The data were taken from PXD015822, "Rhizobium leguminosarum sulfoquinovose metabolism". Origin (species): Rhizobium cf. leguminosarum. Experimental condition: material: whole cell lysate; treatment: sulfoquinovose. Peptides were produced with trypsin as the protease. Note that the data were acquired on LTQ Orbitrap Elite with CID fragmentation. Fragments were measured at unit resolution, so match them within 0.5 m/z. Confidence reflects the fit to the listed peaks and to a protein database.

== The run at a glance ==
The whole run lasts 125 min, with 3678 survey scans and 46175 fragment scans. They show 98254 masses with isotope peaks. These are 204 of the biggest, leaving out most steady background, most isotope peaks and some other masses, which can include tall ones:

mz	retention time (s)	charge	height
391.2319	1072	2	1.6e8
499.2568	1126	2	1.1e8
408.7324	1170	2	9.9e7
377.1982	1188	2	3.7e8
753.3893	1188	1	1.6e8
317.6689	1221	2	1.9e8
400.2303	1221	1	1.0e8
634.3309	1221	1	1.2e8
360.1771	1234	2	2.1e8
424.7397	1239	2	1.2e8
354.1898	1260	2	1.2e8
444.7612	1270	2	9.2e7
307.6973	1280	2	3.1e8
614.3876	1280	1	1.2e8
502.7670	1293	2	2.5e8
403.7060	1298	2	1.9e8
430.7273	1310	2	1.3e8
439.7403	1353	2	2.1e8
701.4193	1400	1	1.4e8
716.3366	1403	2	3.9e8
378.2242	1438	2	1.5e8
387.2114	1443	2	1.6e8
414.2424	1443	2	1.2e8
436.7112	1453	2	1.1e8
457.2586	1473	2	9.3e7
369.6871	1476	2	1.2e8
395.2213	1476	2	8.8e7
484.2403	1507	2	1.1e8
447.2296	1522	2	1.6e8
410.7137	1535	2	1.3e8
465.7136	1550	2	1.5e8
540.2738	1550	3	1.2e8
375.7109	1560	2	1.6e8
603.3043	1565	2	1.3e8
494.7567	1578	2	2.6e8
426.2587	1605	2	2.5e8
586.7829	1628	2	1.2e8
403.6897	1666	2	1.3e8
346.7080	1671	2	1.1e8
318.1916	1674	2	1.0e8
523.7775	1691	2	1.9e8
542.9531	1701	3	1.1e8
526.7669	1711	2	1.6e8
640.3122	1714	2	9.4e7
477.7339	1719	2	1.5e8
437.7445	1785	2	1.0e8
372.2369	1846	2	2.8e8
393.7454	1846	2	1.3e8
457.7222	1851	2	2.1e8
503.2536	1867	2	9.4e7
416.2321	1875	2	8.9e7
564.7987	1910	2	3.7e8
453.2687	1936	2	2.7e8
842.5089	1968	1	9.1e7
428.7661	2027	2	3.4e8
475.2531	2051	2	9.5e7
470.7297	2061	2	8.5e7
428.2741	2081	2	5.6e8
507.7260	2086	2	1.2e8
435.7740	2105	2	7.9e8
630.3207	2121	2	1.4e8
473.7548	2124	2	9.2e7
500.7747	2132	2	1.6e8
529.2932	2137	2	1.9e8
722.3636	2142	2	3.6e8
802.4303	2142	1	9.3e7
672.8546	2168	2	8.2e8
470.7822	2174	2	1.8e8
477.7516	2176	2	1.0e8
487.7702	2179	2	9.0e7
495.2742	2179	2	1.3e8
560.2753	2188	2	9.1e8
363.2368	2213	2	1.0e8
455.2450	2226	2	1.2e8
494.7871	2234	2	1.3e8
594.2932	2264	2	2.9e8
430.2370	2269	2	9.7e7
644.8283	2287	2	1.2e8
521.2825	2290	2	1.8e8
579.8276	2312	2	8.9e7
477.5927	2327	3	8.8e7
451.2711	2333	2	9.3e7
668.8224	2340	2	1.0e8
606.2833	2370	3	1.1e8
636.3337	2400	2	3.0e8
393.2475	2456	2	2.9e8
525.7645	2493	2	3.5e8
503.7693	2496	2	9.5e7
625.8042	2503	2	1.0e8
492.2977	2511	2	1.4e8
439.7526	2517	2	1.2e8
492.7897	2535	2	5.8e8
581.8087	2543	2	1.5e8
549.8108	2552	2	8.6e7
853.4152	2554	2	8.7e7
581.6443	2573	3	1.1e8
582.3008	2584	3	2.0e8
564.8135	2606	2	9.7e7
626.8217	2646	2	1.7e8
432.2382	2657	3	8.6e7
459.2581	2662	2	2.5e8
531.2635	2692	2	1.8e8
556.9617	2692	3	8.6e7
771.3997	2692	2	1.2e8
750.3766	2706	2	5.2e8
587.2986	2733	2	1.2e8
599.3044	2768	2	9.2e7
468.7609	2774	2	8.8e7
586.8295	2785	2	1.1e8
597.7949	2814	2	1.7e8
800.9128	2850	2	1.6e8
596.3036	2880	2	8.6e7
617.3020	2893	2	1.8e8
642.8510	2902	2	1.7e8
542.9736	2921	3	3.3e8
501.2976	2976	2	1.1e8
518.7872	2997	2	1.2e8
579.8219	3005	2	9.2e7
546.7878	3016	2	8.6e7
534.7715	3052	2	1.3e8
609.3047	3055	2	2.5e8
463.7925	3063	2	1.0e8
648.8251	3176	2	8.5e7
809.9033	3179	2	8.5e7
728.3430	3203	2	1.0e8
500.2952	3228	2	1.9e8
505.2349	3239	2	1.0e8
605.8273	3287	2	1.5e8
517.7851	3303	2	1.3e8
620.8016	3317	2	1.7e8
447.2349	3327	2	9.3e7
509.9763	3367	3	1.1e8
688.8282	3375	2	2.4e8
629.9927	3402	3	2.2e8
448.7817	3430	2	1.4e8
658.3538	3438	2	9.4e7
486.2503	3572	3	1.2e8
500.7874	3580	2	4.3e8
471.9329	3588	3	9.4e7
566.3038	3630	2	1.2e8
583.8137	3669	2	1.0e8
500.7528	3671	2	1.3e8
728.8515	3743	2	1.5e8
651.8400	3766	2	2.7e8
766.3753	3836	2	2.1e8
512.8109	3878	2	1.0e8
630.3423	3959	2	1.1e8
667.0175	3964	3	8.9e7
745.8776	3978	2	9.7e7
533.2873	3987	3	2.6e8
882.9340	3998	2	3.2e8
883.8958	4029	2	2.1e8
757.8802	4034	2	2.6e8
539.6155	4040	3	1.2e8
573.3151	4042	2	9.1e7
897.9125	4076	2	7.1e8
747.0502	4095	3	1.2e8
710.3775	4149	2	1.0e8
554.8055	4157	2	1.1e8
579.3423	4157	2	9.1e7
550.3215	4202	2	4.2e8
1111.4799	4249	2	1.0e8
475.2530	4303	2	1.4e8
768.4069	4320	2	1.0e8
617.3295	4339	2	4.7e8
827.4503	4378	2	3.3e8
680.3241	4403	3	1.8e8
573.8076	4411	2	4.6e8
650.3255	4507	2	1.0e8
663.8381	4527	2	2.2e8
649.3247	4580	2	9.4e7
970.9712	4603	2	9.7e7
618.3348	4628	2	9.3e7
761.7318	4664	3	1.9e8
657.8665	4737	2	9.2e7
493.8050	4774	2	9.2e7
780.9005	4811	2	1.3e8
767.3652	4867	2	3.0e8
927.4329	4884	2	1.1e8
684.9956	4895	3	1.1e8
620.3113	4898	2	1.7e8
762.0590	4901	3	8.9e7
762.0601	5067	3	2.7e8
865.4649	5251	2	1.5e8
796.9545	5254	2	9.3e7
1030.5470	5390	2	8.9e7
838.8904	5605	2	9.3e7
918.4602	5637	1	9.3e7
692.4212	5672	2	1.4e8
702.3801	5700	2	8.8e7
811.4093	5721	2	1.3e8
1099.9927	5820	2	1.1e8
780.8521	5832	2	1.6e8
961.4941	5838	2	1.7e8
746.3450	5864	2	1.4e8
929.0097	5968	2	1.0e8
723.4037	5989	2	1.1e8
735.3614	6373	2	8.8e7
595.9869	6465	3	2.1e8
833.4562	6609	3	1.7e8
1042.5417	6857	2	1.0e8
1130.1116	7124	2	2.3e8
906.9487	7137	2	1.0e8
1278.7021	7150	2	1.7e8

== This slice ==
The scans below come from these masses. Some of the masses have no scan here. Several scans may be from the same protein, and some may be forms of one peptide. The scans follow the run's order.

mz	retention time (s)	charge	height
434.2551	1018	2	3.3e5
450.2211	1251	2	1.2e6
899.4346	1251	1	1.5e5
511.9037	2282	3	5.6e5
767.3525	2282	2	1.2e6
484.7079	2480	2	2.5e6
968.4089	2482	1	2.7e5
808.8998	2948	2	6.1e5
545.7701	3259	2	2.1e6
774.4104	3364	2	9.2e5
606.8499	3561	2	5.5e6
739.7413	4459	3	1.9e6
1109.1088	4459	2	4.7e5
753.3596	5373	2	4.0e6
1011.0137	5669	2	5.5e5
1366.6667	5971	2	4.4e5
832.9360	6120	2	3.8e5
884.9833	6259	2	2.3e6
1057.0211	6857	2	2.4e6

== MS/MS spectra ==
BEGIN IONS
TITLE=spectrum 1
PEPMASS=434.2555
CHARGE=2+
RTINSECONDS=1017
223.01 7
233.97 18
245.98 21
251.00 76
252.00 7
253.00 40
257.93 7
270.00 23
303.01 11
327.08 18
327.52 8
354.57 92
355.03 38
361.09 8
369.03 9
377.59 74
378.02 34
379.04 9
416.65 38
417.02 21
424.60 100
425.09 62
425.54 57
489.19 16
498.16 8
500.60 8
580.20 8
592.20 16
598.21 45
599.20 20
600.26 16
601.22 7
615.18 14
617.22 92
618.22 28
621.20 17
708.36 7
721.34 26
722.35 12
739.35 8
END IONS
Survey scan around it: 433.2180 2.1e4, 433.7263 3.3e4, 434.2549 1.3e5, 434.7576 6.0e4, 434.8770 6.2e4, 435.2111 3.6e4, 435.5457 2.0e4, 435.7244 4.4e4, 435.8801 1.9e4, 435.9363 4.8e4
Matched peaks: y5 at 489.19 | y6 +Q at 617.22 | y7++ +H at 377.59 | b2 +LH at 251.00 | b7 at 721.34 | b3-H2O at 361.09 | a2 at 223.01 | precursor-H2O++ at 425.09 | y6 isotope at 618.22 | b7 isotope at 722.35
Sequence: LHQSIAAK 75%

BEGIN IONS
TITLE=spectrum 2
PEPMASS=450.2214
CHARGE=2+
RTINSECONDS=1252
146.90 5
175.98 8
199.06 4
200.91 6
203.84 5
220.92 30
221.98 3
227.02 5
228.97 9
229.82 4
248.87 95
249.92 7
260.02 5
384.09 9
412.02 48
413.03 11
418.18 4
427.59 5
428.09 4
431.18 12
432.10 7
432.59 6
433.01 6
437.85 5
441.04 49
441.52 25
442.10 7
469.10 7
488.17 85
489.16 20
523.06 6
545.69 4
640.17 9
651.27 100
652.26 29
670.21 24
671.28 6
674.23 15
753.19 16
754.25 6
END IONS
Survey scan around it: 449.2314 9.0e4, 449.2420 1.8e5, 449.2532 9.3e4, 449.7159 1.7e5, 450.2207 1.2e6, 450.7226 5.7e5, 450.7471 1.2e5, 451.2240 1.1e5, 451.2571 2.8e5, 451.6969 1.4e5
Matched peaks: y1 +K at 146.90 | y2 +L at 260.02 | y4 +GN at 431.18 | y5 +G at 488.17 | y6 +Y at 651.27 | b2 +(pyro)-QH at 248.87 | b3 +Y at 412.02 | b4 +G at 469.10 | b6 +GN at 640.17 | b7 +L at 753.19 | a2 at 220.92 | a3 at 384.09 | precursor-H2O++ at 441.04 | b3 isotope at 413.03 | y5 isotope at 489.16 | y6 isotope at 652.26 | b7 isotope at 754.25
Sequence: (pyro)-QHYGGNLK 99%

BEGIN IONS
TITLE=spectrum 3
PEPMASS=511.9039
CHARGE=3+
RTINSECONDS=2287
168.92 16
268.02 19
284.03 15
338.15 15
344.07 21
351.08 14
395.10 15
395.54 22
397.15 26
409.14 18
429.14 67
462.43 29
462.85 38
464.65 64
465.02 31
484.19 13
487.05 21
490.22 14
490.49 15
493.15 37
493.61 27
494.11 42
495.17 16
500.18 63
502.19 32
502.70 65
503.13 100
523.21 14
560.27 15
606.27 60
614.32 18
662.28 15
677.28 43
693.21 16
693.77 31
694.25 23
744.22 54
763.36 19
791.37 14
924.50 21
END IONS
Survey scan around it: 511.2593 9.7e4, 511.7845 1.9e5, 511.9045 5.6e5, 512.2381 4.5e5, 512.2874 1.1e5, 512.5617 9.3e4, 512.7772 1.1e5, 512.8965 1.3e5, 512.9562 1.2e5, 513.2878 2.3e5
Matched peaks: y4 at 493.15 | y5 +I at 606.27 | y6 +A at 677.28 | y7++ +I at 395.54 | b4 at 395.10 | b7 +GYE at 744.22 | b8++ +I at 429.14 | b9++ +A at 464.65 | b13++ at 694.25
Sequence: HADAGYEIAIDC(cam)AK 90%

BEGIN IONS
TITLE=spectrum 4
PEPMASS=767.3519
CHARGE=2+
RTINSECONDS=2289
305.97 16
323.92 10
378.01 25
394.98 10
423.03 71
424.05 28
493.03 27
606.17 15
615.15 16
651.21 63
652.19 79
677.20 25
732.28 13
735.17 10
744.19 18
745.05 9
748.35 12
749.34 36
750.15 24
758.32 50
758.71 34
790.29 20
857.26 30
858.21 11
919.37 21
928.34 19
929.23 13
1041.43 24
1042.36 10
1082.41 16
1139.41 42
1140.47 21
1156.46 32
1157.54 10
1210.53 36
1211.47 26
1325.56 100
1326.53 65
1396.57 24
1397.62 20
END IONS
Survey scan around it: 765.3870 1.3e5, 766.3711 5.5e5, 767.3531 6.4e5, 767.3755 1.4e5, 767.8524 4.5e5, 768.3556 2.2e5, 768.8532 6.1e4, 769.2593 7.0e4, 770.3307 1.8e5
Same neutral mass as scan 3, at another charge and at about the same time. The peaks in common include that scan's b4, b7, y4, y5 and y6.
Matched peaks: y3 +C(cam)AK at 378.01 | y4 +D at 493.03 | y5 +I at 606.17 | y6 +A at 677.20 | y7 +I at 790.29 | y8 +E at 919.37 | y9 +Y at 1082.41 | y10 +G at 1139.41 | y11 +A at 1210.53 | y12 +D at 1325.56 | y13 +A at 1396.57 | b3 +HAD at 323.92 | b4 +A at 394.98 | b6 +GY at 615.15 | b7 +E at 744.19 | b8 +I at 857.26 | b9 +A at 928.34 | b10 +I at 1041.43 | b11 +D at 1156.46 | b3-H2O at 305.97 | precursor-H2O++ at 758.32 | b7 isotope at 745.05 | b8 isotope at 858.21 | b9 isotope at 929.23 | b10 isotope at 1042.36 | y10 isotope at 1140.47 | b11 isotope at 1157.54 | y11 isotope at 1211.47 | y12 isotope at 1326.53 | y13 isotope at 1397.62
Sequence: HADAGYEIAIDC(cam)AK 99%

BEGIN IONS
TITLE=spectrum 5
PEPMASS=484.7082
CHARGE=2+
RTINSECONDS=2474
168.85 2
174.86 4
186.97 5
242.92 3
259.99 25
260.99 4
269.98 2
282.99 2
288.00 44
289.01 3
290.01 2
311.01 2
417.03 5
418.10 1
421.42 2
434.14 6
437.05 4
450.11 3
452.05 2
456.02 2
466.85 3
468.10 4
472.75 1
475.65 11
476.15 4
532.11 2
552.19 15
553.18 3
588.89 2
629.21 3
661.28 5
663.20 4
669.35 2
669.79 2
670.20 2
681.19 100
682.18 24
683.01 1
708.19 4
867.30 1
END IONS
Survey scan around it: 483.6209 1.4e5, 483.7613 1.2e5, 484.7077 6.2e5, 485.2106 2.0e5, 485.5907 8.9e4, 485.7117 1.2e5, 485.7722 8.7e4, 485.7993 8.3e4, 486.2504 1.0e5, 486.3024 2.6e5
Matched peaks: y1 +R at 174.86 | y3 +FD at 437.05 | y4 +D at 552.19 | y5 +E at 681.19 | y6++ +W at 434.14 | b2 +TW at 288.00 | b3 +E at 417.03 | b4 +D at 532.11 | y5-H2O at 663.20 | b2-H2O at 269.98 | b5-H2O at 661.28 | a2 at 259.99 | precursor-H2O++ at 475.65 | b3 isotope at 418.10 | y4 isotope at 553.18 | y5 isotope at 682.18
Sequence: TWEDFDR 99%

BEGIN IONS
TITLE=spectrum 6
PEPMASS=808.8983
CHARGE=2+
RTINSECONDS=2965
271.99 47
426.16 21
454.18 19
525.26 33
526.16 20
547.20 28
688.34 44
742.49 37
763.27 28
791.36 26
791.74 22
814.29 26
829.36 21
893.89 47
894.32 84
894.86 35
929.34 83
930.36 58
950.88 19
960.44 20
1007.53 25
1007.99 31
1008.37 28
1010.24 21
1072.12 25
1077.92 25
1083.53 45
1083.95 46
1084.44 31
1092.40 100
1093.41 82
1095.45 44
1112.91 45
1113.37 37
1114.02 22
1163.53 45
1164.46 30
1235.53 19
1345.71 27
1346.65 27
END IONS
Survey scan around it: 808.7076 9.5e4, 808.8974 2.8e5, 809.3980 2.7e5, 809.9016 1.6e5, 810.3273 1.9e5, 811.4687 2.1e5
Matched peaks: y2 +PR at 271.99 | y8 at 814.29 | y9 +D at 929.34 | y10 +Y at 1092.40 | y10++ at 547.20 | y11 +A at 1163.53 | b5 at 454.18 | b6 +A at 525.26 | b7 +Y at 688.34 | b14 at 1345.71 | y4-H2O or a5 at 426.16 | y9 isotope at 930.36 | y10 isotope at 1093.41 | y11 isotope at 1164.46 | b14 isotope at 1346.65
Sequence: IVVAAAYDPDSAGDPR 90%

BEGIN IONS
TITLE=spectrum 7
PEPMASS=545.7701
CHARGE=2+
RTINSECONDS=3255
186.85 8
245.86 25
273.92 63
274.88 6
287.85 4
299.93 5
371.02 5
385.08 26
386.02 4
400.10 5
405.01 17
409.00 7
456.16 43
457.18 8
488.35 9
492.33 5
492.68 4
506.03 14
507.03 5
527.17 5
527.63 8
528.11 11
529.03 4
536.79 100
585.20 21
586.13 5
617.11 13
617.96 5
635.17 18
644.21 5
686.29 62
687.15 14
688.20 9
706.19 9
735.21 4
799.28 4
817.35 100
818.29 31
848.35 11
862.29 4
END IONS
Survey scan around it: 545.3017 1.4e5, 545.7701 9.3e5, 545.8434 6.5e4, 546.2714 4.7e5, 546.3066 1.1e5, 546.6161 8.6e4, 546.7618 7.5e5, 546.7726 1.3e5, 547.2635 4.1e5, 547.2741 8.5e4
Matched peaks: y3 +PLR at 385.08 | y4 +A at 456.16 | y5 +E at 585.20 | y6 +T at 686.29 | y7 +M at 817.35 | y7++ at 409.00 | b2 +SW at 273.92 | b3 +M at 405.01 | b4 +T at 506.03 | b5 +E at 635.17 | b6 +A at 706.19 | y7-H2O at 799.28 | y7-H2O++ at 400.10 | b5-H2O at 617.11 | a2 at 245.86 | precursor-H2O++ at 536.79 | y3 isotope at 386.02 | y4 isotope at 457.18 | b4 isotope at 507.03 | y5 isotope at 586.13 | b5-H2O isotope at 617.96 | y6 isotope at 687.15 | y7 isotope at 818.29
Sequence: SWMTEAPLR 99%

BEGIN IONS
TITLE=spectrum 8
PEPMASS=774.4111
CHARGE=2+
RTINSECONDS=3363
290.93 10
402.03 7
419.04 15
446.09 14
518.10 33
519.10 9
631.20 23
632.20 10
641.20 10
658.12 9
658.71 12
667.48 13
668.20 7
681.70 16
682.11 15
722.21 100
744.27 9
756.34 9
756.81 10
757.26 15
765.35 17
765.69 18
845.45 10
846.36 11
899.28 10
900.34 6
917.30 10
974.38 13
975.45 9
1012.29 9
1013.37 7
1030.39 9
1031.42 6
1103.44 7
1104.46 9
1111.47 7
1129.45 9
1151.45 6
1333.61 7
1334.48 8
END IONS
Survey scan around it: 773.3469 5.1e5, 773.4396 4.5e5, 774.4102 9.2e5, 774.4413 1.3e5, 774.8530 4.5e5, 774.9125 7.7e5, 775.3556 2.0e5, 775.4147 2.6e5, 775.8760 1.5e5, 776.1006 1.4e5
Matched peaks: y3 +SGK at 290.93 | y4 +Q at 419.04 | y5 +V at 518.10 | y6 +I at 631.20 | y7 +L at 744.27 | y8 +T at 845.45 | y9 +E at 974.38 | y10 +E at 1103.44 | y12 +TE at 1333.61 | y12++ at 667.48 | b8 at 917.30 | b9 +I at 1030.39 | b10 +V at 1129.45 | y4-NH3 at 402.03 | b8-H2O at 899.28 | b9-H2O at 1012.29 | b10-H2O at 1111.47 | precursor-H2O++ at 765.35 | y5 isotope at 519.10 | y6 isotope at 632.20 | b8-H2O isotope at 900.34 | y9 isotope at 975.45 | b9 isotope at 1031.42
Sequence: TLTEEETLIVQSGK 65%; TLTEEETLLVQSGK 30%
Mass alone cannot separate the I and L versions.

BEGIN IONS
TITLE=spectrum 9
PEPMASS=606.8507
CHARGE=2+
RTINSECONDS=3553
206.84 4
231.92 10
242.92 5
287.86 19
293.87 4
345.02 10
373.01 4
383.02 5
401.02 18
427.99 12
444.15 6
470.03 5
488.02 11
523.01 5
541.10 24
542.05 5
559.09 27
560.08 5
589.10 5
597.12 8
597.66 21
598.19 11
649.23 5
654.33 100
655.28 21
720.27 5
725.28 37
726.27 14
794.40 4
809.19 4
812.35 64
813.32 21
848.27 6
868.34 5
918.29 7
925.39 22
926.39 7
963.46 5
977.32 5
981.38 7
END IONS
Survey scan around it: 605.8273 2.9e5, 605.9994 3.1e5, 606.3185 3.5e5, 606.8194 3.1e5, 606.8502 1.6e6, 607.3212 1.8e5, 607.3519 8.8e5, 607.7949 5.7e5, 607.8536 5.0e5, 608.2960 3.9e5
Matched peaks: y2 +GR at 231.92 | y3 +I at 345.02 | y4 +V at 444.15 | y6 +PI at 654.33 | y7 +A at 725.28 | y8 +S at 812.35 | y9 +L at 925.39 | b3 +TGE at 287.86 | b4 +L at 401.02 | b5 +S at 488.02 | b6 +A at 559.09 | b9 +PIV at 868.34 | b10 +I at 981.38 | y8-H2O at 794.40 | b4-H2O at 383.02 | b5-H2O at 470.03 | b6-H2O at 541.10 | b10-H2O at 963.46 | a4 at 373.01 | precursor-H2O++ at 597.66 | b6-H2O isotope at 542.05 | b6 isotope at 560.08 | y6 isotope at 655.28 | y7 isotope at 726.27 | y8 isotope at 813.32 | y9 isotope at 926.39
Sequence: TGELSAPIVIGR 99%

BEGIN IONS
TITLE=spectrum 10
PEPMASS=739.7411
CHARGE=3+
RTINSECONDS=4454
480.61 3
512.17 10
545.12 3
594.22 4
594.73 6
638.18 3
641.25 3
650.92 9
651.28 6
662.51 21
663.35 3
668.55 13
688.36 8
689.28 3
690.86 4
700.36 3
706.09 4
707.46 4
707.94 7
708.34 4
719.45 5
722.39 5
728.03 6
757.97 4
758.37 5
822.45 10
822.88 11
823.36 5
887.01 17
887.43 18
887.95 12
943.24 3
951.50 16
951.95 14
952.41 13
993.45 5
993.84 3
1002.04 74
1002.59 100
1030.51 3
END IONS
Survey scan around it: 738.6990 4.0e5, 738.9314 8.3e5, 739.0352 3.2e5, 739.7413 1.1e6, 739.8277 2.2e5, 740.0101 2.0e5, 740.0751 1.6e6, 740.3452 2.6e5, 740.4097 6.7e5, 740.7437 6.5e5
Matched peaks: y6 at 688.36 | y12++ at 650.92 | y13++ +L at 707.46 | y14++ +T at 757.97 | y15++ +E at 822.88 | y16++ +E at 887.43 | y17++ +E at 951.50 | y18++ +T at 1002.04 | y18+++ at 668.55 | b9 at 1030.51 | y6 isotope at 689.28
Sequence: TLTEEETLIVQSGKPVAVFR 99%

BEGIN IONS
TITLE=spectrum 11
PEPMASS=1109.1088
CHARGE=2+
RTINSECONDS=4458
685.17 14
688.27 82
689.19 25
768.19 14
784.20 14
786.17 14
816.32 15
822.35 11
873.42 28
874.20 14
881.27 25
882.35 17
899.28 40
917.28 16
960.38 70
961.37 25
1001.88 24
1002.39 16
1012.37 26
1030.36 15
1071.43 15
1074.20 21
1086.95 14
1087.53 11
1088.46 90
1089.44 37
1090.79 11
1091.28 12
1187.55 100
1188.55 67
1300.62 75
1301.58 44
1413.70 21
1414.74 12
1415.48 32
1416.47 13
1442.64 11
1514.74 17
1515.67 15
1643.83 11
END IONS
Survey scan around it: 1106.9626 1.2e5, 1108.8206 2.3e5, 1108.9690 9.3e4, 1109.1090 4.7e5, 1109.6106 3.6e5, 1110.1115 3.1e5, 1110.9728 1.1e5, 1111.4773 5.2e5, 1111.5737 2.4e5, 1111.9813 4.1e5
The same neutral mass as scan 10, at another charge and at about the same time. Shared peaks include scan 10's b9, y6 and y18++.
Matched peaks: y6 at 688.27 | y7 +K at 816.32 | y8 +G at 873.42 | y9 +S at 960.38 | y10 +Q at 1088.46 | y11 +V at 1187.55 | y12 +I at 1300.62 | y13 +L at 1413.70 | y14 +T at 1514.74 | y15 +E at 1643.83 | y15++ at 822.35 | y18++ +TEE at 1001.88 | b8 at 917.28 | b9 +I at 1030.36 | y10-NH3 at 1071.43 | b6-H2O at 685.17 | b7-H2O at 786.17 | b8-H2O at 899.28 | b9-H2O at 1012.37 | a9 at 1002.39 | y6 isotope at 689.19 | y9 isotope at 961.37 | y10 isotope at 1089.44 | y11 isotope at 1188.55 | y12 isotope at 1301.58 | y13 isotope at 1414.74 | y14 isotope at 1515.67
Sequence: TLTEEETLIVQSGKPVAVFR 99%

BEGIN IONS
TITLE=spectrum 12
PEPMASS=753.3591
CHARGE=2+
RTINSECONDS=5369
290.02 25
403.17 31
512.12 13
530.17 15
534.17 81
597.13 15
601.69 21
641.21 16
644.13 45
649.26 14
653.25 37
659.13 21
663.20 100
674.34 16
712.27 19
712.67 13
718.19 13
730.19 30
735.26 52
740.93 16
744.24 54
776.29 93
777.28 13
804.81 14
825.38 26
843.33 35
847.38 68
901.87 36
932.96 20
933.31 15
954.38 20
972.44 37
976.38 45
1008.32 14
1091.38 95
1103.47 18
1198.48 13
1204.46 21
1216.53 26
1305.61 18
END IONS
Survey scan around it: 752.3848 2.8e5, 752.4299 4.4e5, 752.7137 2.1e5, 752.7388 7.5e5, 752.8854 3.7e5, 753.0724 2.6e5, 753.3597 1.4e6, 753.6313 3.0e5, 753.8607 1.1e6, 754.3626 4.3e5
Matched peaks: y2 +DR at 290.02 | y3 +I at 403.17 | y4 +M at 534.17 | y5 +E at 663.20 | y6 +L at 776.29 | y7 +A at 847.38 | y8 +E at 976.38 | y9 +D at 1091.38 | y10 +L at 1204.46 | y11 +T at 1305.61 | y11++ at 653.25 | b5 at 530.17 | b6 +E at 659.13 | b7 +A at 730.19 | b8 +L at 843.33 | b9 +E at 972.44 | b10 +M at 1103.47 | b11 +I at 1216.53 | b5-H2O at 512.12 | b6-H2O at 641.21 | b7-H2O at 712.27 | b8-H2O at 825.38 | b9-H2O at 954.38 | b11-H2O at 1198.48 | precursor-H2O++ at 744.24 | y6 isotope at 777.28
Sequence: AETLDEALEMIDR 99%

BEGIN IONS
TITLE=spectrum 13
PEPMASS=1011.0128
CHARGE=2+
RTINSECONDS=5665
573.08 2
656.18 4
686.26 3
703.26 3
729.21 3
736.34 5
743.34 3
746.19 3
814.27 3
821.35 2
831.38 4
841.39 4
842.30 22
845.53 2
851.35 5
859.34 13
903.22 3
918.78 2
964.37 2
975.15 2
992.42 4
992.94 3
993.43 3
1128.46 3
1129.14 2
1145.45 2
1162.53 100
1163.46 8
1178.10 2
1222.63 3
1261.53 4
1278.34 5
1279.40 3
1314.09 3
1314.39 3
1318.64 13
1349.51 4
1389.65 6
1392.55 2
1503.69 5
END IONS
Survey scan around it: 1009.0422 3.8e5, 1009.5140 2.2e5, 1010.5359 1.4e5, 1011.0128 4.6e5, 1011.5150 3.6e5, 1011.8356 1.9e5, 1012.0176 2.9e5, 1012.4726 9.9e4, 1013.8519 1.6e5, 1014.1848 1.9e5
Matched peaks: y6 at 736.34 | y7 +D at 851.35 | y8 +L at 964.37 | y10 +PT at 1162.53 | y11 +V at 1261.53 | y12 +G at 1318.64 | y13 +A at 1389.65 | y14 +N at 1503.69 | y15++ +W at 845.53 | b6 at 703.26 | b8 +GV at 859.34 | y10-NH3 at 1145.45 | b6-NH3 at 686.26 | b7-NH3 at 743.34 | b8-H2O at 841.39 | b8-NH3 at 842.30 | a8 at 831.38 | y10 isotope at 1163.46
Sequence: IAFWNAGVPTLDYGNNIR 99%

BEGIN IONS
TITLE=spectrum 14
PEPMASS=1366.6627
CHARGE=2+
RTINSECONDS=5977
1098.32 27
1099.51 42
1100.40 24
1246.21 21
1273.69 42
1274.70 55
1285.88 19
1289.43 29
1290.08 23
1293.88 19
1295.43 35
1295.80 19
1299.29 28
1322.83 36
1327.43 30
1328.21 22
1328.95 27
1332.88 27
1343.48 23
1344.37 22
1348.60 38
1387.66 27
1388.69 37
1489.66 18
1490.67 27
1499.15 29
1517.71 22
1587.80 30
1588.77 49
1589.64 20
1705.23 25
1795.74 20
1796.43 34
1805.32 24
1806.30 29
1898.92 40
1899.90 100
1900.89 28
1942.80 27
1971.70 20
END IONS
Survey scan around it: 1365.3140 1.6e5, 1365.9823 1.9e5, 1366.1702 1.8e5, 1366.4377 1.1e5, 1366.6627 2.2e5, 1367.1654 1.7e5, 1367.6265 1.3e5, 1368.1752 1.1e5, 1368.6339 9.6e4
Matched peaks: y12 at 1274.70 | y13 +N at 1388.69 | y14 +E at 1517.71 | y15 +A at 1588.77 | y18 +PDV at 1899.90 | b12 at 1343.48 | b12 isotope at 1344.37 | y15 isotope at 1589.64 | y18 isotope at 1900.89
Sequence: MLMNNLDPDVAENPN(deam)ELVVYGGIGR with an M+1 precursor 25%; MLMNNLDPDVAEN(deam)PNELVVYGGIGR with an M+1 precursor 20%

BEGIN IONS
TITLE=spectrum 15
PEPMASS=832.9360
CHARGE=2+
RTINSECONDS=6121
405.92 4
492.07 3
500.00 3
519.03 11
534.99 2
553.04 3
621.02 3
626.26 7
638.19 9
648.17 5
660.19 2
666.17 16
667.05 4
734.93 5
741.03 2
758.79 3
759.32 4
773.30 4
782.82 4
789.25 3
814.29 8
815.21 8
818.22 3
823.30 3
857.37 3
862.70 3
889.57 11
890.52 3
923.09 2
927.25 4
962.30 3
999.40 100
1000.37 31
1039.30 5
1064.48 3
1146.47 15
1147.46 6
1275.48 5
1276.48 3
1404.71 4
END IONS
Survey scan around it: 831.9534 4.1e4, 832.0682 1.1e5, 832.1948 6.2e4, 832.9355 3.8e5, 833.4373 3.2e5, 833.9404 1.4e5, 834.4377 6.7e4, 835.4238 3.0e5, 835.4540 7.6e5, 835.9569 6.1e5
Matched peaks: y6 at 626.26 | y7 +F at 773.30 | y9 +PE at 999.40 | y10 +F at 1146.47 | y11 +E at 1275.48 | y12 +E at 1404.71 | y13++ +I at 759.32 | b4 at 519.03 | b5 +F at 666.17 | b8 +PEF at 1039.30 | b5-H2O at 648.17 | a5 or y11++ at 638.19 | b5 isotope at 667.05 | y9 isotope at 1000.37 | y10 isotope at 1147.46 | y11 isotope at 1276.48
Sequence: FIEEFPEFPVLAAR 99%

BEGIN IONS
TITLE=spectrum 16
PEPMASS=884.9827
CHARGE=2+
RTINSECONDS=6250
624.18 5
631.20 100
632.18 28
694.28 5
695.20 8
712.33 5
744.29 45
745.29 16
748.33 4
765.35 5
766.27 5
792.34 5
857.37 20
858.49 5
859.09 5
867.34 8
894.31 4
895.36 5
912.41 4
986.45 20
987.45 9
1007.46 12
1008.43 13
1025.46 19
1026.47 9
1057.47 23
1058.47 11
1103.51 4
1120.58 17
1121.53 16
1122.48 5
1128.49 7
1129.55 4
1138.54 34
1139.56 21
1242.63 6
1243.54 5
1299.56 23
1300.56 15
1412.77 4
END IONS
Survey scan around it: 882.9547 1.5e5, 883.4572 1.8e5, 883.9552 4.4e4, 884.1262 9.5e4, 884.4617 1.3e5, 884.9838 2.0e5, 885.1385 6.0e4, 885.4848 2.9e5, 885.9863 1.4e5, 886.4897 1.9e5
Matched peaks: y5 at 631.20 | y6 +L at 744.29 | y7 +I at 857.37 | y8 +E at 986.45 | y9 +A at 1057.47 | y10 +A at 1128.49 | y11 +N at 1242.63 | y12 +G at 1299.56 | y13 +L at 1412.77 | b8 at 712.33 | b10 +AE at 912.41 | b11 +I at 1025.46 | b12 +L at 1138.54 | b7-NH3 at 624.18 | b8-H2O at 694.28 | b8-NH3 at 695.20 | b9-H2O at 765.35 | b10-H2O at 894.31 | b10-NH3 at 895.36 | b11-H2O at 1007.46 | b11-NH3 at 1008.43 | b12-H2O at 1120.58 | y5 isotope at 632.18 | y6 isotope at 745.29 | y7 isotope at 858.49 | y8 isotope at 987.45 | b11 isotope at 1026.47 | y9 isotope at 1058.47 | y10 isotope at 1129.55 | b12 isotope at 1139.56 | y11 isotope at 1243.54 | y12 isotope at 1300.56
Sequence: SVGLLGNAAEILPEMVR 99%

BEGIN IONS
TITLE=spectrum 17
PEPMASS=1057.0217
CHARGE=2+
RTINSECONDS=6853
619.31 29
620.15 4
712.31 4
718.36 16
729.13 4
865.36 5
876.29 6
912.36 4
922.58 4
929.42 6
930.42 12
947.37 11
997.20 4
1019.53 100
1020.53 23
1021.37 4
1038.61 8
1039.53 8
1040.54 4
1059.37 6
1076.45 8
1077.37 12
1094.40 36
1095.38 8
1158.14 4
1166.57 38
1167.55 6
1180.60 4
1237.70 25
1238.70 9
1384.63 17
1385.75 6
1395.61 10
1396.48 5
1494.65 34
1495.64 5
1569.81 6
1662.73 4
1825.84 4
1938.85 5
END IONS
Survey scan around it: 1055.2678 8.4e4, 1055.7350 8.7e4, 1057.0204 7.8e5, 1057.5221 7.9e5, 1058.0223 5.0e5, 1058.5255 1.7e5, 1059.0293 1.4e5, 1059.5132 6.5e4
Matched peaks: y5 at 619.31 | y6 +V at 718.36 | y7 +F at 865.36 | y8 +G at 922.58 | y9 +P at 1019.53 | y10 +F at 1166.57 | y11 +A at 1237.70 | y12 +F at 1384.63 | y14 +NA at 1569.81 | b7 at 729.13 | b8 +F at 876.29 | b9 +A at 947.37 | b10 +F at 1094.40 | b13 +PGF at 1395.61 | b14 +V at 1494.65 | b16 +PA at 1662.73 | b17 +Y at 1825.84 | b18 +I at 1938.85 | b7-NH3 at 712.31 | b9-H2O at 929.42 | b9-NH3 at 930.42 | b10-H2O at 1076.45 | b10-NH3 at 1077.37 | y5 isotope at 620.15 | y9 isotope at 1020.53 | b10 isotope at 1095.38 | y10 isotope at 1167.55 | y11 isotope at 1238.70 | y12 isotope at 1385.75 | b13 isotope at 1396.48 | b14 isotope at 1495.64
Sequence: DEGLENAFAFPGFVPAYIR 99%

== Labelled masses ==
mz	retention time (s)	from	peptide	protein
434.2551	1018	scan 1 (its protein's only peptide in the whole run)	LHQSIAAK (uncertain)	Bifunctional adenosylcobalamin biosynthesis protein (A0A154IIG3), if the peptide is right (rests on one peptide)
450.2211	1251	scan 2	(pyro)-QHYGGNLK	hutU
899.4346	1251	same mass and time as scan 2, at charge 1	(pyro)-QHYGGNLK	hutU
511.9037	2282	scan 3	HADAGYEIAIDC(cam)AK	hutU
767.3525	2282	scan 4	HADAGYEIAIDC(cam)AK	hutU
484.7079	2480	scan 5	TWEDFDR	hutU
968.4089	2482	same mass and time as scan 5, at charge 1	TWEDFDR	hutU
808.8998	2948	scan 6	IVVAAAYDPDSAGDPR	TetR/AcrR family transcriptional regulator (A0A444IA66)
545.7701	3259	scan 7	SWMTEAPLR	hutU
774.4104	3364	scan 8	TLTEEETLIVQSGK (I or L uncertain)	hutU
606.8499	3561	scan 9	TGELSAPIVIGR	hutU
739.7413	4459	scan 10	TLTEEETLIVQSGKPVAVFR	hutU
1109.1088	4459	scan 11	TLTEEETLIVQSGKPVAVFR	hutU
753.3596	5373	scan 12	AETLDEALEMIDR	hutU
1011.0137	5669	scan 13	IAFWNAGVPTLDYGNNIR	hutU
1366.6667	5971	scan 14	MLMNNLDPDVAENPN(deam)ELVVYGGIGR with an M+1 precursor (only a guess)	hutU, if the peptide is right
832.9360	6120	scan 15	FIEEFPEFPVLAAR	TetR/AcrR family transcriptional regulator (A0A444IA66)
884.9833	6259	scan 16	SVGLLGNAAEILPEMVR	hutU
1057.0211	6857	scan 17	DEGLENAFAFPGFVPAYIR	hutU

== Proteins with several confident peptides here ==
- Scans 2, 3, 4, 5, 7, 8, 9, 10, 11, 12, 13, 16 and 17: 11 peptides of Urocanate hydratase (hutU, A0A7Y2W3L5, Rhizobium laguerreae). These scans cover residues 23-31, 60-66, 73-92, 158-165, 215-227, 236-252, 310-327, 332-350, 430-441 and 532-545 of its 557 residues. Scan 14 may belong here too.
- Scans 6 and 15: 2 peptides of TetR/AcrR family transcriptional regulator (EHI47_04995, A0A444IA66, Rhizobium leguminosarum). These scans cover residues 116-129 and 176-191 of its 209 residues.